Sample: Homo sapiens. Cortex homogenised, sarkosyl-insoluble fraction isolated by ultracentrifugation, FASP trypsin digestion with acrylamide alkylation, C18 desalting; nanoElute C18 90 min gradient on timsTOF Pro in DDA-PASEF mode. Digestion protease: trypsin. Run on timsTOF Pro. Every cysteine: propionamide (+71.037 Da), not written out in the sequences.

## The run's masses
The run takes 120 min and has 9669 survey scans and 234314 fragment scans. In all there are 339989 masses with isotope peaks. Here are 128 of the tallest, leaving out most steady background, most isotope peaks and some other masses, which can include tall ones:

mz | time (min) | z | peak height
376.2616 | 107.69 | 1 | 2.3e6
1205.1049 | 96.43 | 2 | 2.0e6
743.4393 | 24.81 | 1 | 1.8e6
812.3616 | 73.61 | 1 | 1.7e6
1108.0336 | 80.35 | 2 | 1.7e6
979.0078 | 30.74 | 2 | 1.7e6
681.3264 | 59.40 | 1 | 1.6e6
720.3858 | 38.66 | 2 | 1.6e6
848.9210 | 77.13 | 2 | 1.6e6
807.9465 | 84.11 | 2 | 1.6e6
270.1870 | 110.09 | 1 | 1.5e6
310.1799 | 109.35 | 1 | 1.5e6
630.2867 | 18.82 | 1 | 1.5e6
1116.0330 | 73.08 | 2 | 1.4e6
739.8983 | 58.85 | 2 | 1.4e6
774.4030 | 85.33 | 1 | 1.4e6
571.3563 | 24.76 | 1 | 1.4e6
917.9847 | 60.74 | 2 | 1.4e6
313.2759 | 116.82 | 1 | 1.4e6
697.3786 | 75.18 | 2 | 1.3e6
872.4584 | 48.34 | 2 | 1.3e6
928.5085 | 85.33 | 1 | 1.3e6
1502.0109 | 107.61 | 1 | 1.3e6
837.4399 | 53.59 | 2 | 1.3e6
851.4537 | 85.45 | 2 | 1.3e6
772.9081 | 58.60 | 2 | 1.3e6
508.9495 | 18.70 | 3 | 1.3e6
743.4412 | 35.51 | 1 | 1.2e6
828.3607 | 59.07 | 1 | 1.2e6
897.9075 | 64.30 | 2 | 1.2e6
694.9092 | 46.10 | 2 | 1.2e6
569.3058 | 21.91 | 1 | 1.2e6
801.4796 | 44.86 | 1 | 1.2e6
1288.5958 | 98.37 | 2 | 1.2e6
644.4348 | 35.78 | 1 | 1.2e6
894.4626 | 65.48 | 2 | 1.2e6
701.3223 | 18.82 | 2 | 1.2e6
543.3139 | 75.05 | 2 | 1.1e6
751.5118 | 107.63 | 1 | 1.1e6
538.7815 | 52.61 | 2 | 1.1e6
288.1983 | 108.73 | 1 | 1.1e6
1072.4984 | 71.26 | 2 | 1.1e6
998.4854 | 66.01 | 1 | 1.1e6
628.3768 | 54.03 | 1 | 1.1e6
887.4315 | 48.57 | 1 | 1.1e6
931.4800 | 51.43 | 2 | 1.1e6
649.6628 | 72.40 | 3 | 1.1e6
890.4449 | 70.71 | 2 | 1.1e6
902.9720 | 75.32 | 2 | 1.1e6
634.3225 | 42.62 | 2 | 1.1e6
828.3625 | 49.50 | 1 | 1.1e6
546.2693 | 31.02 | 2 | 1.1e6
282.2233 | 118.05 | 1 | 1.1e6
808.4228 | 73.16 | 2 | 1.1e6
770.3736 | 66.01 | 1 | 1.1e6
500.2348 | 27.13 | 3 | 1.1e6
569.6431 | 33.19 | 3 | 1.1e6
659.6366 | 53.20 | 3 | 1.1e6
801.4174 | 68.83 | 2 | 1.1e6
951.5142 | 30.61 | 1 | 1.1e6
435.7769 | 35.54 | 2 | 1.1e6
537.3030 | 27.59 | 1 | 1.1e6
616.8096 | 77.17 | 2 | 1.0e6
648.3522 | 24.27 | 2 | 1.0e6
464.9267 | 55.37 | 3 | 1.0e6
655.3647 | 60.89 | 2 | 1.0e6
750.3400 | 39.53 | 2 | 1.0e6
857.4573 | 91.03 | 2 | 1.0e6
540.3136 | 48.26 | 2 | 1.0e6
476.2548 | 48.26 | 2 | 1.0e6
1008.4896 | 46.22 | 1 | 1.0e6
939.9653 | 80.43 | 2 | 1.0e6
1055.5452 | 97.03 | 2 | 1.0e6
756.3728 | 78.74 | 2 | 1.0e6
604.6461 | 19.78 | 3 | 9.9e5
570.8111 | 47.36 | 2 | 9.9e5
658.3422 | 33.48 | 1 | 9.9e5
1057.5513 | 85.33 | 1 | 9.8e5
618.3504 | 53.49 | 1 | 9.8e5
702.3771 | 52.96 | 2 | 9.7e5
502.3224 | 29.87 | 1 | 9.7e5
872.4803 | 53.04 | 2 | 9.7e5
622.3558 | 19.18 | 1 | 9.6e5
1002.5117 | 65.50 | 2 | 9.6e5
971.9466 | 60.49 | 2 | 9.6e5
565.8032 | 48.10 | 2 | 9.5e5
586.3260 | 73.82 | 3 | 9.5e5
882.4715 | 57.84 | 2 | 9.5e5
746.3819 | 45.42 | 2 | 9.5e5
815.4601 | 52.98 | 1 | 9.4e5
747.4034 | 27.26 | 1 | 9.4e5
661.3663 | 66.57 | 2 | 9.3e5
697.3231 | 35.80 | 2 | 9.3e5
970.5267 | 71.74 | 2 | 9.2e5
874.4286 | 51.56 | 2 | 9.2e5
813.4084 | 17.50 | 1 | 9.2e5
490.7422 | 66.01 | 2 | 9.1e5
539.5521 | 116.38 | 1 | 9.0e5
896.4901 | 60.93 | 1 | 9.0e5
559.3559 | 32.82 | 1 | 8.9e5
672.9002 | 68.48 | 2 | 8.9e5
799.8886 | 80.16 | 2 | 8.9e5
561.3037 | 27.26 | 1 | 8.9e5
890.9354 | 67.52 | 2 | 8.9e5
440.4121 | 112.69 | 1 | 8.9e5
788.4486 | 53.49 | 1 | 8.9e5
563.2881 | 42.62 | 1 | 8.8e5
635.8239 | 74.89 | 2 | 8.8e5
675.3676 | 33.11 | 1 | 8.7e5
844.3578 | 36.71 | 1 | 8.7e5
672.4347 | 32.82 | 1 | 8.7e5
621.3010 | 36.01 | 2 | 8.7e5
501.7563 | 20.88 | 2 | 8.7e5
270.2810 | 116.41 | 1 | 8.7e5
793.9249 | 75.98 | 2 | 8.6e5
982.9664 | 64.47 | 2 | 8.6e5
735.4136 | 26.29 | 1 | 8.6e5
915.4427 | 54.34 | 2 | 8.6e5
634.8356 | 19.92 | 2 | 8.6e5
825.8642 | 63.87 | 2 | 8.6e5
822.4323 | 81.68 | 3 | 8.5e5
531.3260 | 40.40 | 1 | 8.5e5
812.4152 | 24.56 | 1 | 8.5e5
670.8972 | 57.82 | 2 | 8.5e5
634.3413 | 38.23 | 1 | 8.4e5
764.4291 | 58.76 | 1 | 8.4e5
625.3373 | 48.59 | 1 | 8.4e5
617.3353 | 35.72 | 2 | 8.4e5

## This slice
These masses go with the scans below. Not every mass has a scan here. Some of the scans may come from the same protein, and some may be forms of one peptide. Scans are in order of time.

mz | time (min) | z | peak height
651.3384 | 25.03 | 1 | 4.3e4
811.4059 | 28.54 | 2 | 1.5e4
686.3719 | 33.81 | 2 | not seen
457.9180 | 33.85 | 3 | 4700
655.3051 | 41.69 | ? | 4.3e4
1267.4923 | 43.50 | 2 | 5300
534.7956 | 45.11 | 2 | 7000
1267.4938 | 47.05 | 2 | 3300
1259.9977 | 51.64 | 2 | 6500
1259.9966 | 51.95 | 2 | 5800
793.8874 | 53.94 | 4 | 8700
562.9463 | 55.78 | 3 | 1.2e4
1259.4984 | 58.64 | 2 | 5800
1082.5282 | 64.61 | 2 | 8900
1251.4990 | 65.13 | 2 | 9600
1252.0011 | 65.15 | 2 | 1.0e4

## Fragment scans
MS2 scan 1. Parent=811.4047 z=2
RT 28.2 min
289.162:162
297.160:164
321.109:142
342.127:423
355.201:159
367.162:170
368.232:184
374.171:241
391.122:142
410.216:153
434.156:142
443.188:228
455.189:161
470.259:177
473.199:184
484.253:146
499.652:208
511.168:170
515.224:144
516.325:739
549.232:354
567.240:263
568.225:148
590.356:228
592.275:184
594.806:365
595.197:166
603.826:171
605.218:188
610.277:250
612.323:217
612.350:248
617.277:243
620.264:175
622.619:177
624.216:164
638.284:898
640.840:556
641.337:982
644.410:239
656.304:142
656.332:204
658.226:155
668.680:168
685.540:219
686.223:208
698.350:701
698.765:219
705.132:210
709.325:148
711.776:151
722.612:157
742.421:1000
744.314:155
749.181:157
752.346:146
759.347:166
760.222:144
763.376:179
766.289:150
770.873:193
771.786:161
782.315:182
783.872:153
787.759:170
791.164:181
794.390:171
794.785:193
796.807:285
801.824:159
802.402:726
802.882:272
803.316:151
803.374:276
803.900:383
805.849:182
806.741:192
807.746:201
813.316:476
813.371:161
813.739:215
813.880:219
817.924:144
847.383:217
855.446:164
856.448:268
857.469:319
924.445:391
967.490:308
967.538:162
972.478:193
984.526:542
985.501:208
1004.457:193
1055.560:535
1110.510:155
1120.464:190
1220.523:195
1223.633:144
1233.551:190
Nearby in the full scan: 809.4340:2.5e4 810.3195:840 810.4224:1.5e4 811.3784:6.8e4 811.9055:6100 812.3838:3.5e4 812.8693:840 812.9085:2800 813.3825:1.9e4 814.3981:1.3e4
Candidate: PEDGPAAQNPENVKR [0.99]
From: 2-oxoglutarate dehydrogenase complex component E1 (OGDH, Q02218)
Assigned peaks:
742.421: y6
638.284: b7
516.325: y4
802.402: parent-18^2+
698.350: y13^2+
640.840: y12^2+
984.526: y8
1055.560: y9
342.127: b3
549.232: b6-18
967.490: y8-17
802.882: parent-17^2+
856.448: y7
567.240: b6
612.323: y11^2+
1220.523: b12
620.264: b7-18
603.826: y11-17^2+
455.189: internal NPEN
484.253: y8-17^2+
1223.633: y11

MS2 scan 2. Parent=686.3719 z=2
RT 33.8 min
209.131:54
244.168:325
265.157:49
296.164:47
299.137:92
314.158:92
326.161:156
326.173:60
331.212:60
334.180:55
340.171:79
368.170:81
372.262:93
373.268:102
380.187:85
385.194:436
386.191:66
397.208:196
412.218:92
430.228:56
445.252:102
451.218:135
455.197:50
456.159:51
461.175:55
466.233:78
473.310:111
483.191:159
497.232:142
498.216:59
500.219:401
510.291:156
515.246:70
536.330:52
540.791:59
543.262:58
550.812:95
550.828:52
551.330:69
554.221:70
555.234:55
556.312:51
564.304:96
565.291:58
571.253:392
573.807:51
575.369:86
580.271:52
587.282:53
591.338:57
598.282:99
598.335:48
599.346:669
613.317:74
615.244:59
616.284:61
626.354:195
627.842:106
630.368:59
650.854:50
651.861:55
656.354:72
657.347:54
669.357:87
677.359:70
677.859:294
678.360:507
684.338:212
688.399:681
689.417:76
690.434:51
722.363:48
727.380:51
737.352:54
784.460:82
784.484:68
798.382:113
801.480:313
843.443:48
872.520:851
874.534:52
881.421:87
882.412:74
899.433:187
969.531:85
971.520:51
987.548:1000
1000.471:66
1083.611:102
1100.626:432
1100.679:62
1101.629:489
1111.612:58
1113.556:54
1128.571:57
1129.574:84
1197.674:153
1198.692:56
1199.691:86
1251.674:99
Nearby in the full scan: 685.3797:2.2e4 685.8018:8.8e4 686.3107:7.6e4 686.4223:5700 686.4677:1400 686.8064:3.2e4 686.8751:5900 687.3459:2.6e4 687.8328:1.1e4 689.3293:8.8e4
Candidate: CPLDALNTTKPK [0.99]
From: 5'-AMP-activated protein kinase catalytic subunit alpha-2 (PRKAA2, P54646)
Assigned peaks:
987.548: y9
872.520: y8
688.399: y6
599.346: y11^2+
1101.629: y10 13C
385.194: b3
1100.626: y10
500.219: b4
571.253: b5
244.168: y2
801.480: y7
677.859: parent-17^2+
684.338: b6
397.208: internal PLDA
899.433: b8
510.291: internal PLDAL
1197.674: y11
798.382: b7
473.310: y4
1083.611: y10-17
550.812: y10^2+
372.262: y3
881.421: b8-18
969.531: y9-18
784.460: y7-17
613.317: b11^2+
882.412: b8-17
677.359: parent-18^2+
1000.471: b9
326.173: internal PLD
543.262: a5
1128.571: b10
430.228: internal LNTT

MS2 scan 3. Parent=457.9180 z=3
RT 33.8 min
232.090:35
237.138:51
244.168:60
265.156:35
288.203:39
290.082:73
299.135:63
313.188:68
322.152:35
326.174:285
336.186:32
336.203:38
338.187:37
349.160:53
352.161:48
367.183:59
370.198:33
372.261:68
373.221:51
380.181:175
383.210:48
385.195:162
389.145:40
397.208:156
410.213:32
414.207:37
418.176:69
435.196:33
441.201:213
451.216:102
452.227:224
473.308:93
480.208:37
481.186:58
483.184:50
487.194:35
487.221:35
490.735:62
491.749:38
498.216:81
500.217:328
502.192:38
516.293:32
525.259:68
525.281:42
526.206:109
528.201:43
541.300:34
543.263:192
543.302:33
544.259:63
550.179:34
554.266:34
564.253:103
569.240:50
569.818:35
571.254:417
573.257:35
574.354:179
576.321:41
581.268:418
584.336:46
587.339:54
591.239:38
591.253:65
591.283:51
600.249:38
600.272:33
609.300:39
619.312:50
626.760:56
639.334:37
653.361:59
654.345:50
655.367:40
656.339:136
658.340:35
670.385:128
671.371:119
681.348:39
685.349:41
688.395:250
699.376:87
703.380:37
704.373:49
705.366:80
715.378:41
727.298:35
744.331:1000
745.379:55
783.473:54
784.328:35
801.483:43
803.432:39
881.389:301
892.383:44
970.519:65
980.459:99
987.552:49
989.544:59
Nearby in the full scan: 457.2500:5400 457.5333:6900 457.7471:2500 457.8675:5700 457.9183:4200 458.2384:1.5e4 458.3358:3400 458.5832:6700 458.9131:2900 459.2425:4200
Same neutral mass as scan 2, in a different charge state and at about the same time. Recurring here: that scan's b4, b5, y2, y3, y4, y6, y7 and y9.
Candidate: CPLDALNTTKPK [0.99]
From: 5'-AMP-activated protein kinase catalytic subunit alpha-2 (PRKAA2, P54646)
Assigned peaks:
571.254: b5
500.217: b4
688.395: y6
543.263: a5
574.354: y5
385.195: b3
397.208: internal PLDA
670.385: y6-18
671.371: y6-17
473.308: y4
372.261: y3
970.519: y9-17
244.168: y2
367.183: b3-18
783.473: y7-18
987.552: y9
801.483: y7
336.186: y6-17^2+

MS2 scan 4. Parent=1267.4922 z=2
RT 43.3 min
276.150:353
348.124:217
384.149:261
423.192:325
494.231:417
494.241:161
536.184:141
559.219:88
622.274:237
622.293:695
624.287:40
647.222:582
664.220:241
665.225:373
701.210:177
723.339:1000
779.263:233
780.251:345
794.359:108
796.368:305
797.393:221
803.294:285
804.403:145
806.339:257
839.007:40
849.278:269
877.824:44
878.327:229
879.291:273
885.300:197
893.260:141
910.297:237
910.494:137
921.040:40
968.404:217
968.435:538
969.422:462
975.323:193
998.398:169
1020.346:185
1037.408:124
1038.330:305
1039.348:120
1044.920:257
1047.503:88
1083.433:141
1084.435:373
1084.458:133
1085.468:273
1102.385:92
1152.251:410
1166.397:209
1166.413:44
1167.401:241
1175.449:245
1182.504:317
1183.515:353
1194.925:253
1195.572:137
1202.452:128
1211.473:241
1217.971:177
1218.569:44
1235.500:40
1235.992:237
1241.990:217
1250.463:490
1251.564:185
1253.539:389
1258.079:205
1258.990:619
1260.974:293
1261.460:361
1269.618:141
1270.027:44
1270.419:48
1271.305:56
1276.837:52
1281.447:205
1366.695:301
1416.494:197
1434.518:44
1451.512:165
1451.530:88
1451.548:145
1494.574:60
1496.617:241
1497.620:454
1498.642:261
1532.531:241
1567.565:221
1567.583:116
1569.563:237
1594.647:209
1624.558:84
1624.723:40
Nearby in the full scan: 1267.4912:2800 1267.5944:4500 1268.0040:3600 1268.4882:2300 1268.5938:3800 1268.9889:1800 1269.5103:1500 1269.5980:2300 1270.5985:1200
Candidate: NADM[+15.9949]SEDMQQDAVDCATQAM[+15.9949]EK [0.95]
From: Dynein light chain 2, cytoplasmic (DYNLL2, Q96FJ2)
Assigned peaks:
723.339: y6
622.293: y5
1258.990: parent-17^2+
494.231: y4
1253.539: y11
1183.515: y10 13C
423.192: y3
1182.504: y10
1038.330: b9
664.220: b6
1496.617: y13
910.297: b8
779.263: b7
348.124: internal AM[+15.9949]E
968.404: y8
1281.447: b11
1020.346: b9-18
1451.548: b13
893.260: b8-17
1083.433: y9
794.359: y7
1166.413: b10
1434.518: b13-17
1235.500: parent-64^2+
1624.723: y14

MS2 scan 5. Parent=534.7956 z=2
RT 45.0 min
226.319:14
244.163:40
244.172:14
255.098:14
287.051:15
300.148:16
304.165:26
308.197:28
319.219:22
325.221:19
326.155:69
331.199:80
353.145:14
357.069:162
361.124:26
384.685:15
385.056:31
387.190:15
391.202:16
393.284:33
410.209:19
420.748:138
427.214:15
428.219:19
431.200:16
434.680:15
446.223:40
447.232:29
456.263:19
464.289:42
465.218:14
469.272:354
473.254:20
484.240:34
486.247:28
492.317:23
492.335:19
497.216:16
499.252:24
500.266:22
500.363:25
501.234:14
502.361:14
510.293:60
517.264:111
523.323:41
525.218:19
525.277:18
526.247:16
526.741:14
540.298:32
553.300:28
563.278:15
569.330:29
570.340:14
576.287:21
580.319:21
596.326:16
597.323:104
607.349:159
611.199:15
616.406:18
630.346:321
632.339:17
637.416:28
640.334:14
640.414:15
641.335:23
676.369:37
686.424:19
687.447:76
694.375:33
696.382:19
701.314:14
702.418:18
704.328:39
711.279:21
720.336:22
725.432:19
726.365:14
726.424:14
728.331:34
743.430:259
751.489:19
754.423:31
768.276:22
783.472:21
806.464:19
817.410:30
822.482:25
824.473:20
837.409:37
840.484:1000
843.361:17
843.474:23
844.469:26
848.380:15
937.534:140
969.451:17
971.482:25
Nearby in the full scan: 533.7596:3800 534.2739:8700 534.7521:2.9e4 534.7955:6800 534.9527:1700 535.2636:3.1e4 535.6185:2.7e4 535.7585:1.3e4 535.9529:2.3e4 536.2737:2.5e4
Candidate: MPPLIADSPK [0.99]
From: 5'-AMP-activated protein kinase catalytic subunit alpha-2 (PRKAA2, P54646)
Assigned peaks:
840.484: y8
469.272: y9^2+
630.346: y6
743.430: y7
607.349: internal PPLIAD
937.534: y9
420.748: y8^2+
517.264: y5
597.323: internal PLIADS
331.199: y3
326.155: b3
510.293: internal PLIAD
446.223: y4
244.163: y2
308.197: internal PPL
822.482: y8-18
499.252: y5-18
492.317: internal PPLIA
428.219: y4-18
725.432: y7-18
387.190: internal IADS

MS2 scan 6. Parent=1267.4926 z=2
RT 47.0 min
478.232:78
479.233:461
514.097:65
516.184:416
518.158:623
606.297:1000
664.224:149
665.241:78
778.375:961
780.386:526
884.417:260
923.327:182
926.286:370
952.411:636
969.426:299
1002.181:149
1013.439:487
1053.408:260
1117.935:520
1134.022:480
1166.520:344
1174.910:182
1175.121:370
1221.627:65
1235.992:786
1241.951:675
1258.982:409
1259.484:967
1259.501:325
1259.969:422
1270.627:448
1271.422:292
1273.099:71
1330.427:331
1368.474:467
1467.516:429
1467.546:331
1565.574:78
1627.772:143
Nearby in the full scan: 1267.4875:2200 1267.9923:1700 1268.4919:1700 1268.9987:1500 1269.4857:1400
Candidate: NADM[+15.9949]SEDM[+15.9949]QQDAVDCATQAMEK [0.90]
From: Dynein light chain 2, cytoplasmic (DYNLL2, Q96FJ2)
Assigned peaks:
606.297: y5
1259.484: parent-17^2+ 13C
778.375: y7
952.411: y8
518.158: b5-17
1368.474: b12
1258.982: parent-17^2+
926.286: b8
1166.520: y10
1467.546: b13
664.224: b6
478.232: y4

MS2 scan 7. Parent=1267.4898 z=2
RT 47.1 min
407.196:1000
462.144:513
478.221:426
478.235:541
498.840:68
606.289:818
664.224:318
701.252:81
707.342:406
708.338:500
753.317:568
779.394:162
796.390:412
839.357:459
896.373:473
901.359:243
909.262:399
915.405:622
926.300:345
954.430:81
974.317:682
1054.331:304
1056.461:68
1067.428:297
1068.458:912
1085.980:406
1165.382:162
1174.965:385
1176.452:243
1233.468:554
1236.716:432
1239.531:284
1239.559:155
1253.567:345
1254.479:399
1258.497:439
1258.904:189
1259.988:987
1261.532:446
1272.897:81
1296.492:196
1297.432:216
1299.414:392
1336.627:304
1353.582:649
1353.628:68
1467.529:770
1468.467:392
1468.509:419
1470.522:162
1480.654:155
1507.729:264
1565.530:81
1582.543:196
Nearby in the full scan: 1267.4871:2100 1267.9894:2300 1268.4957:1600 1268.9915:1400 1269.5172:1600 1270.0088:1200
Same precursor as scan 6 and at about the same time. The peaks in common include that scan's b6, b8, b13, y4 and y5.
Candidate: NADM[+15.9949]SEDM[+15.9949]QQDAVDCATQAMEK [0.99]
From: Dynein light chain 2, cytoplasmic (DYNLL2, Q96FJ2)
Assigned peaks:
407.196: y3
606.289: y5
1467.529: b13
478.235: y4
1258.497: parent-18^2+
707.342: y6
909.262: b8-17
1174.965: y20^2+
926.300: b8
664.224: b6
1054.331: b9
1297.432: b11
1582.543: b14
1165.382: b10-17
1480.654: y13
1565.530: b14-17

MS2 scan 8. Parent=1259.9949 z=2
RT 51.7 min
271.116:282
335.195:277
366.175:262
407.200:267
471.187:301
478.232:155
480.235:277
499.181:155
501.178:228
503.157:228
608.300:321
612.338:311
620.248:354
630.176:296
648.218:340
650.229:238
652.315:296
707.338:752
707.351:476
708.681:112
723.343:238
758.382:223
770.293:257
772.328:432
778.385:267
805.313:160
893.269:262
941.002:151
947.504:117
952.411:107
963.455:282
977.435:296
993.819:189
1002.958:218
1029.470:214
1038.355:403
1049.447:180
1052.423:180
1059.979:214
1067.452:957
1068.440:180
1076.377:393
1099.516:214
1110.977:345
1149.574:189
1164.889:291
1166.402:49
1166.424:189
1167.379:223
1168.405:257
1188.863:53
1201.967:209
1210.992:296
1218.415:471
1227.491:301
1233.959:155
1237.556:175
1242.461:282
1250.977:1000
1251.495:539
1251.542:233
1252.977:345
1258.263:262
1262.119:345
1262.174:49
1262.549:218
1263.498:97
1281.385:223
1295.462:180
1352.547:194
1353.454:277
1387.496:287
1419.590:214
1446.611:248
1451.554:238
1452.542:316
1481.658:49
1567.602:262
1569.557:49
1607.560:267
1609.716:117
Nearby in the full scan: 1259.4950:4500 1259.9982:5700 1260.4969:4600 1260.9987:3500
Candidate: NADMSEDM[+15.9949]QQDAVDCATQAMEK as its M+1 isotope [0.70] or NADMSEDM[+15.9949]Q[+0.9840]QDAVDCATQAMEK [0.05] or NADMSEDM[+15.9949]QQ[+0.9840]DAVDCATQAMEK [0.05]
From: Dynein light chain 2, cytoplasmic (DYNLL2, Q96FJ2)
Assigned peaks (best match):
1250.977: parent-17^2+
1067.452: y9
707.338: y6
1038.355: b9
648.218: b6
1227.491: parent-64^2+
407.200: y3
778.385: y7
893.269: b8-17
1451.554: b13
501.178: b5-18
1049.447: y9-18
1237.556: y11
478.232: y4
952.411: y8
1166.402: b10

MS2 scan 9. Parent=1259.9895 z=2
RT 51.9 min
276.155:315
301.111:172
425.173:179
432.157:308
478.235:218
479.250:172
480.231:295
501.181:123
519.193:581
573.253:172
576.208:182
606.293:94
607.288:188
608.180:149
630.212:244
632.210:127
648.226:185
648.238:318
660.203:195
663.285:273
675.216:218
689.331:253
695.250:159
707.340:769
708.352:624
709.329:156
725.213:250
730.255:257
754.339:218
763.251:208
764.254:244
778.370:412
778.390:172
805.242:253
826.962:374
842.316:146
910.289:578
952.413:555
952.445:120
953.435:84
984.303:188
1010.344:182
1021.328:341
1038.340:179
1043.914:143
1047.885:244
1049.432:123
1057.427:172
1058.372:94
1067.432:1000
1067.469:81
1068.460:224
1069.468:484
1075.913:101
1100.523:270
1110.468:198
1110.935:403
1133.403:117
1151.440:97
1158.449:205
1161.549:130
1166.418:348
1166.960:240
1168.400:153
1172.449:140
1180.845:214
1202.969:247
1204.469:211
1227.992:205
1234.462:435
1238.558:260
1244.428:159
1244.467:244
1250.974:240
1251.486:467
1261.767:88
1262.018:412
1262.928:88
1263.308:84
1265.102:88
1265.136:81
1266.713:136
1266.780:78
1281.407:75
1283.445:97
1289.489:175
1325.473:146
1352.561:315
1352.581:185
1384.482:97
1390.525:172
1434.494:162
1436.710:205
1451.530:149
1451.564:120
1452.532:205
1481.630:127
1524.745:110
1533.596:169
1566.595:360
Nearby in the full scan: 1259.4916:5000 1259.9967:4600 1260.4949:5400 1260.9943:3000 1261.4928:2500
Relative to scan 7, the neutral mass is about 15.00 Da lighter. Shared peaks include scan 7's y4, y5 and y6. Moved by the same mass: that scan's b13 to 1452.532.
Candidate: NADMSEDM[+15.9949]QQ[+0.9840]DAVDCATQAMEK [0.75] or NADMSEDM[+15.9949]QQDAVDCATQAMEK as its M+1 isotope [0.20]
The extra dalton could be deamidation or an isotope peak.
From: Dynein light chain 2, cytoplasmic (DYNLL2, Q96FJ2)
Assigned peaks (best match):
1067.432: y9
707.340: y6
519.193: b5
910.289: b8
952.413: y8
1251.486: parent-17^2+
778.370: y7
1021.328: b9-17
276.155: y2
432.157: b4
689.331: y6-18
1202.969: y21^2+
630.212: b6-18
1250.974: parent-18^2+
478.235: y4
763.251: b7
1158.449: y20-18^2+
1227.992: parent-64^2+
1452.532: b13
648.226: b6
1352.581: y12
1038.340: b9
301.111: b3
1434.494: b13-18
1481.630: y13
501.181: b5-18
1049.432: y9-18
606.293: y5

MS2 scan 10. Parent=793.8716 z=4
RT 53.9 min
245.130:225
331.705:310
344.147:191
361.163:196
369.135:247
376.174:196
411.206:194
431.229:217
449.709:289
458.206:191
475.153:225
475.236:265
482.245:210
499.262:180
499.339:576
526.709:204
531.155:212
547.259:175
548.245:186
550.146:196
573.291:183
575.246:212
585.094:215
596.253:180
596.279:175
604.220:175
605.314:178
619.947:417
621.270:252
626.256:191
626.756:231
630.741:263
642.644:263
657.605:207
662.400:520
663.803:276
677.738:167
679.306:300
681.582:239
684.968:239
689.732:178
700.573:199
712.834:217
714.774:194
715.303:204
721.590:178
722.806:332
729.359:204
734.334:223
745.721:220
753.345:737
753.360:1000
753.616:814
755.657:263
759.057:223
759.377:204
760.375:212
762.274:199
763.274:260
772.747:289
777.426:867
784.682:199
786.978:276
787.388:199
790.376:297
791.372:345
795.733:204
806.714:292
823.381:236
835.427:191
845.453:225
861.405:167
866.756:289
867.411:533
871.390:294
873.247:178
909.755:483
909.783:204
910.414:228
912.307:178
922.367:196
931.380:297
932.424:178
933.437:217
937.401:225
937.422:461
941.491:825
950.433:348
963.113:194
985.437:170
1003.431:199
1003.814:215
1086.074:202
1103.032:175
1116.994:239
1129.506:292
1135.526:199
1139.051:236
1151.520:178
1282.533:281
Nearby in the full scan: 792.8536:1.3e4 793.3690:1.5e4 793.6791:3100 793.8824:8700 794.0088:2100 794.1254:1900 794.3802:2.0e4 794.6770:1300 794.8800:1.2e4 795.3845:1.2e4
Candidate: YPNAELAWCQEEHKNQGYYDYVKPR [0.90]
From: 2-oxoglutarate dehydrogenase complex component E1 (OGDH, Q02218)
Assigned peaks:
777.426: y6
499.339: y4
662.400: y5
909.755: y21^3+
331.705: y5^2+
866.756: y20^3+
642.644: y15^3+
1116.994: b18^2+
933.437: y22^3+
1003.814: y24^3+
575.246: b5
759.377: b7

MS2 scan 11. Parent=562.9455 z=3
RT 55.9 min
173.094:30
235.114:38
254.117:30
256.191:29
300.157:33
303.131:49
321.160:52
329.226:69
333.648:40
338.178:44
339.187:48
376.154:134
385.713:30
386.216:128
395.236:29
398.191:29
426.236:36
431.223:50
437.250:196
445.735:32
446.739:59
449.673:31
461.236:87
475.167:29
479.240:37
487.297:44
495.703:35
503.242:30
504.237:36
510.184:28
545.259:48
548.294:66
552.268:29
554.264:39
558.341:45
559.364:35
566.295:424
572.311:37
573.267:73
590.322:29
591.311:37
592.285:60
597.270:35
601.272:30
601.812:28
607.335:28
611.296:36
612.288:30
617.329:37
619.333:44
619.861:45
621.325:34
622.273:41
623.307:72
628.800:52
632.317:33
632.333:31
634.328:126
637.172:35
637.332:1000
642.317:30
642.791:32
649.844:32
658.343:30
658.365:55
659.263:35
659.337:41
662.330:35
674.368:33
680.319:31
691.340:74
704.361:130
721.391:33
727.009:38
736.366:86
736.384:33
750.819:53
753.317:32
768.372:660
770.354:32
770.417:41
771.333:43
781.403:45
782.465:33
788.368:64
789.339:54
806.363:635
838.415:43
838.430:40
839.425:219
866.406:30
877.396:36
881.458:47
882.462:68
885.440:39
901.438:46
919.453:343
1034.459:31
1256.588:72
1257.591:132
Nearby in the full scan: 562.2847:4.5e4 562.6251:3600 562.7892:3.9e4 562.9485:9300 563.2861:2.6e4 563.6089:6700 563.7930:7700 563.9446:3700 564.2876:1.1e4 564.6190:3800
Candidate: SQSKPYDIMAEVYR [0.99]
From: 5'-AMP-activated protein kinase catalytic subunit alpha-2 (PRKAA2, P54646)
Assigned peaks:
637.332: y5
768.372: y6
806.363: b7
566.295: y4
919.453: b8
437.250: y3
736.366: y12^2+
691.340: b6
1256.588: y10
788.368: b7-18
789.339: b7-17
321.160: y2-17
628.800: y10^2+
431.223: b4
303.131: b3
881.458: y7
901.438: b8-18
338.178: y2
300.157: internal AEV
552.268: b10-18^2+

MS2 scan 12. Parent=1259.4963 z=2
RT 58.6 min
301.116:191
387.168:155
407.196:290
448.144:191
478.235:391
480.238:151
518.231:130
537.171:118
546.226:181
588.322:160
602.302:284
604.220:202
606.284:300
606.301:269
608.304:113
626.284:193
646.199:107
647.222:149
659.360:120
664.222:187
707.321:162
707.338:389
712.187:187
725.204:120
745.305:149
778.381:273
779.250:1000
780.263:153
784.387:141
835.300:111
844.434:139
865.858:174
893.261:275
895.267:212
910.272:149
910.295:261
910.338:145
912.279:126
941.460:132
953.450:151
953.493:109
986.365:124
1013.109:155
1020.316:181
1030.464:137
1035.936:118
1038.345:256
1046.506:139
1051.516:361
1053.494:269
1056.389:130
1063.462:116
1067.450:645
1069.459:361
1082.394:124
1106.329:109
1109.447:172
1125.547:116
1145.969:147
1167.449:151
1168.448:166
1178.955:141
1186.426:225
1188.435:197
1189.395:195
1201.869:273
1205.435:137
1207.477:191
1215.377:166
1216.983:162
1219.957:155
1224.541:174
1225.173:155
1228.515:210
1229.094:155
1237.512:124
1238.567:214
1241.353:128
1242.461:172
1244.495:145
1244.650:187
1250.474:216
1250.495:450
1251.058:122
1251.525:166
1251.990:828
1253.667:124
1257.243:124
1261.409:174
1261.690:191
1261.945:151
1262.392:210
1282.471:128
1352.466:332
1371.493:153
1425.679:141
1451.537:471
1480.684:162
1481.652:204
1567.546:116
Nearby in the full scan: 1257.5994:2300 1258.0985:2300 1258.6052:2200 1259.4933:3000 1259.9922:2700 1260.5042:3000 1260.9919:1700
Compared with scan 7, the neutral mass is about 15.99 Da lighter. Shared peaks include that scan's b6, y3, y4, y5 and y6. Moved by the same mass: scan 7's b8 to 910.295, b9 to 1038.345, b13 to 1451.537.
Candidate: NADM[+15.9949]SEDMQQDAVDCATQAMEK [0.99]
From: Dynein light chain 2, cytoplasmic (DYNLL2, Q96FJ2)
Assigned peaks:
779.250: b7
1067.450: y9
1451.537: b13
1250.495: parent-18^2+
478.235: y4
707.338: y6
1352.466: b12
606.284: y5
407.196: y3
893.261: b8-17
778.381: y7
910.295: b8
1038.345: b9
301.116: b3
448.144: b4
664.222: b6
1109.447: y19^2+
1035.936: y18^2+

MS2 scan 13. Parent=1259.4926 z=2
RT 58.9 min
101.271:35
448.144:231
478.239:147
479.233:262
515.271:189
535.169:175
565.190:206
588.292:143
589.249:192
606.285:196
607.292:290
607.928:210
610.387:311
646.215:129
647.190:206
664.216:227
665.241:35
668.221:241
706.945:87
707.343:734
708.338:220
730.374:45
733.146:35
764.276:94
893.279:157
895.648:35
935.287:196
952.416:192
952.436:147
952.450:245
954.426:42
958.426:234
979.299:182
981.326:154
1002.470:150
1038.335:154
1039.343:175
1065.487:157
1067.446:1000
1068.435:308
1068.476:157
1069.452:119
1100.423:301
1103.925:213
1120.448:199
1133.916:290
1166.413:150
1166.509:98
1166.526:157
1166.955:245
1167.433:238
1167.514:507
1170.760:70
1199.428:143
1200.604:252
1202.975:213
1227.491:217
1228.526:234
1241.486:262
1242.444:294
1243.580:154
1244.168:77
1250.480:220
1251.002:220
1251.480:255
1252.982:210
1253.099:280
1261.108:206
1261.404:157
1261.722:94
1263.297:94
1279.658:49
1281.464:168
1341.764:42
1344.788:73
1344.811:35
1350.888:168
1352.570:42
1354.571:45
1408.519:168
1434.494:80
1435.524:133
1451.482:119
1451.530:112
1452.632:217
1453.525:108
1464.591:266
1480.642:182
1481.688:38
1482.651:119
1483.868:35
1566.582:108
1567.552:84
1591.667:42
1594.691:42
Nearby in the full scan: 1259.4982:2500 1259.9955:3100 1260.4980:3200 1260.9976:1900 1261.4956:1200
Same precursor as scan 12 and at about the same time. The peaks in common include that scan's b4, b6, b9, b13, y4, y5, y6 and y9.
Candidate: NADM[+15.9949]SEDMQQDAVDCATQAMEK [0.98]
From: Dynein light chain 2, cytoplasmic (DYNLL2, Q96FJ2)
Assigned peaks:
1067.446: y9
707.343: y6
1100.423: y19-18^2+
1166.955: y20^2+
448.144: b4
664.216: b6
1250.480: parent-18^2+
1251.002: parent-17^2+
1227.491: parent-64^2+
647.190: b6-17
606.285: y5
952.416: y8
1480.642: y13
1039.343: b9 13C
893.279: b8-17
1166.526: y10
1038.335: b9
1166.413: b10
478.239: y4
588.292: y5-18
646.215: b6-18
1451.530: b13
1566.582: b14
1434.494: b13-17
1352.570: y12
1591.667: y14-17

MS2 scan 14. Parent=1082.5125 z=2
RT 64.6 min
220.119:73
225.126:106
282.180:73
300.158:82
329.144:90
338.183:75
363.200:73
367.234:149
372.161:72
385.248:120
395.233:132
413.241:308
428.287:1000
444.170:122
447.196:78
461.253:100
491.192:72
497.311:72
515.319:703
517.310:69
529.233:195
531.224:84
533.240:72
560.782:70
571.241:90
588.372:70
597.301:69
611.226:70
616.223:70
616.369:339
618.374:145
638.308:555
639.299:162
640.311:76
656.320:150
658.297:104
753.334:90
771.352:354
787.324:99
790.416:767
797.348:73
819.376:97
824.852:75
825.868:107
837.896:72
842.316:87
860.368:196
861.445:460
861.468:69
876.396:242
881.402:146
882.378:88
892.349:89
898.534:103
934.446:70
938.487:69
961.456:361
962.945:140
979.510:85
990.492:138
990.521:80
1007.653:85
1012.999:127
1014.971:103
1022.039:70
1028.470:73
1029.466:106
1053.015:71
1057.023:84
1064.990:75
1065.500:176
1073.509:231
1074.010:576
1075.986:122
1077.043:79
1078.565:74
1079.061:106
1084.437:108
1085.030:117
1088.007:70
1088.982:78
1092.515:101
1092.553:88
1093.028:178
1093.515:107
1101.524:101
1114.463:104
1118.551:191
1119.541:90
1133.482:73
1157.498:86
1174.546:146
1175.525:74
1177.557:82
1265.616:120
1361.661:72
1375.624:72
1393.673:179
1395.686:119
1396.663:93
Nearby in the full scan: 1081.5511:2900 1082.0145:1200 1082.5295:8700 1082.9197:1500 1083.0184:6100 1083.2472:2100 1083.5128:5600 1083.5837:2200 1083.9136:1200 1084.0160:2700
Candidate: EIGINEDQFQEACTSPLAK [0.99]
From: Cilia- and flagella-associated protein 36 (CFAP36, Q96G28)
Assigned peaks:
428.287: y4
790.416: y7
515.319: y5
1074.010: parent-17^2+
638.308: b6-18
861.445: y8
961.456: y17^2+
771.352: b7
616.369: y6
413.241: b4
876.396: y15^2+
1073.509: parent-18^2+
1118.551: y10
1393.673: y12
639.299: b6-17
656.320: b6
881.402: b8-18
1174.546: b10
990.492: y9
395.233: b4-18
1265.616: y11
225.126: b2-18
1029.466: b9-17
1101.524: y10-17
819.376: y14^2+
329.144: internal QEA
753.334: b7-18
882.378: b8-17
1157.498: b10-17
300.158: b3
282.180: internal PLA
1028.470: b9-18
497.311: y5-18

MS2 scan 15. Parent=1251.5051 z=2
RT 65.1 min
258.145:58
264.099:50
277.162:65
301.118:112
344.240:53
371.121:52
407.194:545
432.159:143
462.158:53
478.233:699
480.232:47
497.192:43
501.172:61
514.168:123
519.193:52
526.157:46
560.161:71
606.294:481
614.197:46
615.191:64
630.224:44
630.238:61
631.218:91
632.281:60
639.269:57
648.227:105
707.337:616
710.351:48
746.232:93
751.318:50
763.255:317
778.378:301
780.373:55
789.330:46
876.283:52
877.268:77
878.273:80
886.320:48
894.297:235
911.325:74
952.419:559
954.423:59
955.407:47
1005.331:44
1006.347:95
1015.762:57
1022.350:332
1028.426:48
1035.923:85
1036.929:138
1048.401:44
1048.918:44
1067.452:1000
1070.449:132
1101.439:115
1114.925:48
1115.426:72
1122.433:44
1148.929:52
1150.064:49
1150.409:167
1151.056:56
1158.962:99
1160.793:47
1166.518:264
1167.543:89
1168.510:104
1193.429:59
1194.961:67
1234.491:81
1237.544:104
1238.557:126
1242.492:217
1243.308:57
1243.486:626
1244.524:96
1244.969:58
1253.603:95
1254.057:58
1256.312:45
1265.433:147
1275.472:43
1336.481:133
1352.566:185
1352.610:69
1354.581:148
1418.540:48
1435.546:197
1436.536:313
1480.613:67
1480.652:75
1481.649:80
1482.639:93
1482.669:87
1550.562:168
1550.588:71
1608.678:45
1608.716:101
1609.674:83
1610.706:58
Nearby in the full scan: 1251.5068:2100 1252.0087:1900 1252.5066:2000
Against scan 13, the neutral mass is about 15.97 Da lighter. Shared peaks include that scan's y4, y5, y6, y8, y9, y10, y12 and y13. Shifted by that mass, divided by the ion's charge: scan 13's b4 to 432.159, b6 to 648.227, b9 to 1022.350, b13 to 1435.546, y20^2+ to 1158.962.
Candidate: NADMSEDMQQDAVDCATQAMEK [0.99]
From: Dynein light chain 2, cytoplasmic (DYNLL2, Q96FJ2)
Assigned peaks:
1067.452: y9
478.233: y4
707.337: y6
952.419: y8
407.194: y3
606.294: y5
1022.350: b9
763.255: b7
778.378: y7
1166.518: y10
894.297: b8
1242.492: parent-18^2+
1435.546: b13
1352.566: y12
1550.562: b14
1150.409: b10
1265.433: b11
432.159: b4
1336.481: b12
1238.557: y11 13C
1101.439: y19^2+
301.118: b3
648.227: b6
1237.544: y11
1608.716: y14
1158.962: y20^2+
746.232: b7-17
1035.923: y18^2+
878.273: b8-17 13C
1481.649: y13 13C
877.268: b8-17
1480.652: y13
501.172: b5-18
258.145: y2-18
876.283: b8-18
519.193: b5
1418.540: b13-17
1005.331: b9-17
630.224: b6-18

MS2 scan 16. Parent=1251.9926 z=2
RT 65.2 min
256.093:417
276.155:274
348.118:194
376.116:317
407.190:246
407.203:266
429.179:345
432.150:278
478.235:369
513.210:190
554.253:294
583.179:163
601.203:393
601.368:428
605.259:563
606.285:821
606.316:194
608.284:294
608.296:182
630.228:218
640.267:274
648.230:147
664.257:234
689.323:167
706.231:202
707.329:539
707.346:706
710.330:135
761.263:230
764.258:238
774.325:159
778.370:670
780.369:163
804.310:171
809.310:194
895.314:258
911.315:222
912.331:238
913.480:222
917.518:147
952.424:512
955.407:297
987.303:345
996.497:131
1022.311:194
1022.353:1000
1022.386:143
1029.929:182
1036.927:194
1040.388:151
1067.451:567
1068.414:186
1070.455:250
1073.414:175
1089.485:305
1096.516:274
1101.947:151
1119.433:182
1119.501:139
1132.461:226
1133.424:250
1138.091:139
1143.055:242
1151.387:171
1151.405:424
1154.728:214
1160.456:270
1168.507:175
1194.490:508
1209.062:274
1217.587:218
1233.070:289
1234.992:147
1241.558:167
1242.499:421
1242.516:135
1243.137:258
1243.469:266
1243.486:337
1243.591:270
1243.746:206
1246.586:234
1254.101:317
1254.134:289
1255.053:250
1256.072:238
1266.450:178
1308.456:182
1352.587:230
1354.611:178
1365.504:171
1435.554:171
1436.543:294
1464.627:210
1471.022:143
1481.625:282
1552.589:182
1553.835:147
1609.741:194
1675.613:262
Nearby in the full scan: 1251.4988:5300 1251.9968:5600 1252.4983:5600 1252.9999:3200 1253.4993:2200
Relative to scan 15, the neutral mass is about 0.97 Da heavier. The peaks in common include that scan's y3, y4, y5, y6, y7, y8, y9 and y12. Shifted by that mass, divided by the ion's charge: that scan's b10 to 1151.405, b13 to 1436.543, y13 to 1481.625, y19^2+ to 1101.947.
Candidate: NADMSEDMQQ[+0.9840]DAVDCATQAMEK [0.90]
From: Dynein light chain 2, cytoplasmic (DYNLL2, Q96FJ2)
Assigned peaks:
1022.353: b9
606.285: y5
707.346: y6
778.370: y7
1067.451: y9
952.424: y8
1151.405: b10
478.235: y4
376.116: internal EDM
1436.543: b13
1481.625: y13
432.150: b4
276.155: y2
1243.469: parent-17^2+
407.190: y3
1352.587: y12
630.228: b6-18
1464.627: y13-17
1266.450: b11
689.323: y6-18
1101.947: y19^2+
648.230: b6

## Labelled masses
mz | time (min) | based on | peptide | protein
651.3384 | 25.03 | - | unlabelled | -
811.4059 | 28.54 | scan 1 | PEDGPAAQNPENVKR | OGDH
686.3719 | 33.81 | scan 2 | CPLDALNTTKPK | PRKAA2
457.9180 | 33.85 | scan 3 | CPLDALNTTKPK | PRKAA2
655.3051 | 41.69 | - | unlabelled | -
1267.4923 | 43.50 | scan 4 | NADM[+15.9949]SEDMQQDAVDCATQAM[+15.9949]EK | DYNLL2
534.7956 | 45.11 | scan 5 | MPPLIADSPK | PRKAA2
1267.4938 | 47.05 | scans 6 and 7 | NADM[+15.9949]SEDM[+15.9949]QQDAVDCATQAMEK | DYNLL2
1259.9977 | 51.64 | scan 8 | NADMSEDM[+15.9949]QQDAVDCATQAMEK as its M+1 isotope (modification uncertain) | DYNLL2
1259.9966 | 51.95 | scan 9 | NADMSEDM[+15.9949]QQ[+0.9840]DAVDCATQAMEK (uncertain) | DYNLL2
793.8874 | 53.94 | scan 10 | YPNAELAWCQEEHKNQGYYDYVKPR | OGDH
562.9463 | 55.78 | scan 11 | SQSKPYDIMAEVYR | PRKAA2
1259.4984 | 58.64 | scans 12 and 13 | NADM[+15.9949]SEDMQQDAVDCATQAMEK | DYNLL2
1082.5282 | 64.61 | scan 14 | EIGINEDQFQEACTSPLAK | CFAP36
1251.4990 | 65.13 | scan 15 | NADMSEDMQQDAVDCATQAMEK | DYNLL2
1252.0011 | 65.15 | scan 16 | NADMSEDMQQ[+0.9840]DAVDCATQAMEK | DYNLL2

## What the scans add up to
- Scans 1 and 10: 2 peptides of 2-oxoglutarate dehydrogenase complex component E1 (OGDH, Q02218). These scans cover residues 886-900 and 948-972 of its 1023 residues.
- Scans 2, 3, 5 and 11: 3 peptides of 5'-AMP-activated protein kinase catalytic subunit alpha-2 (PRKAA2, P54646). These scans cover residues 370-379, 382-393 and 408-421 of its 552 residues.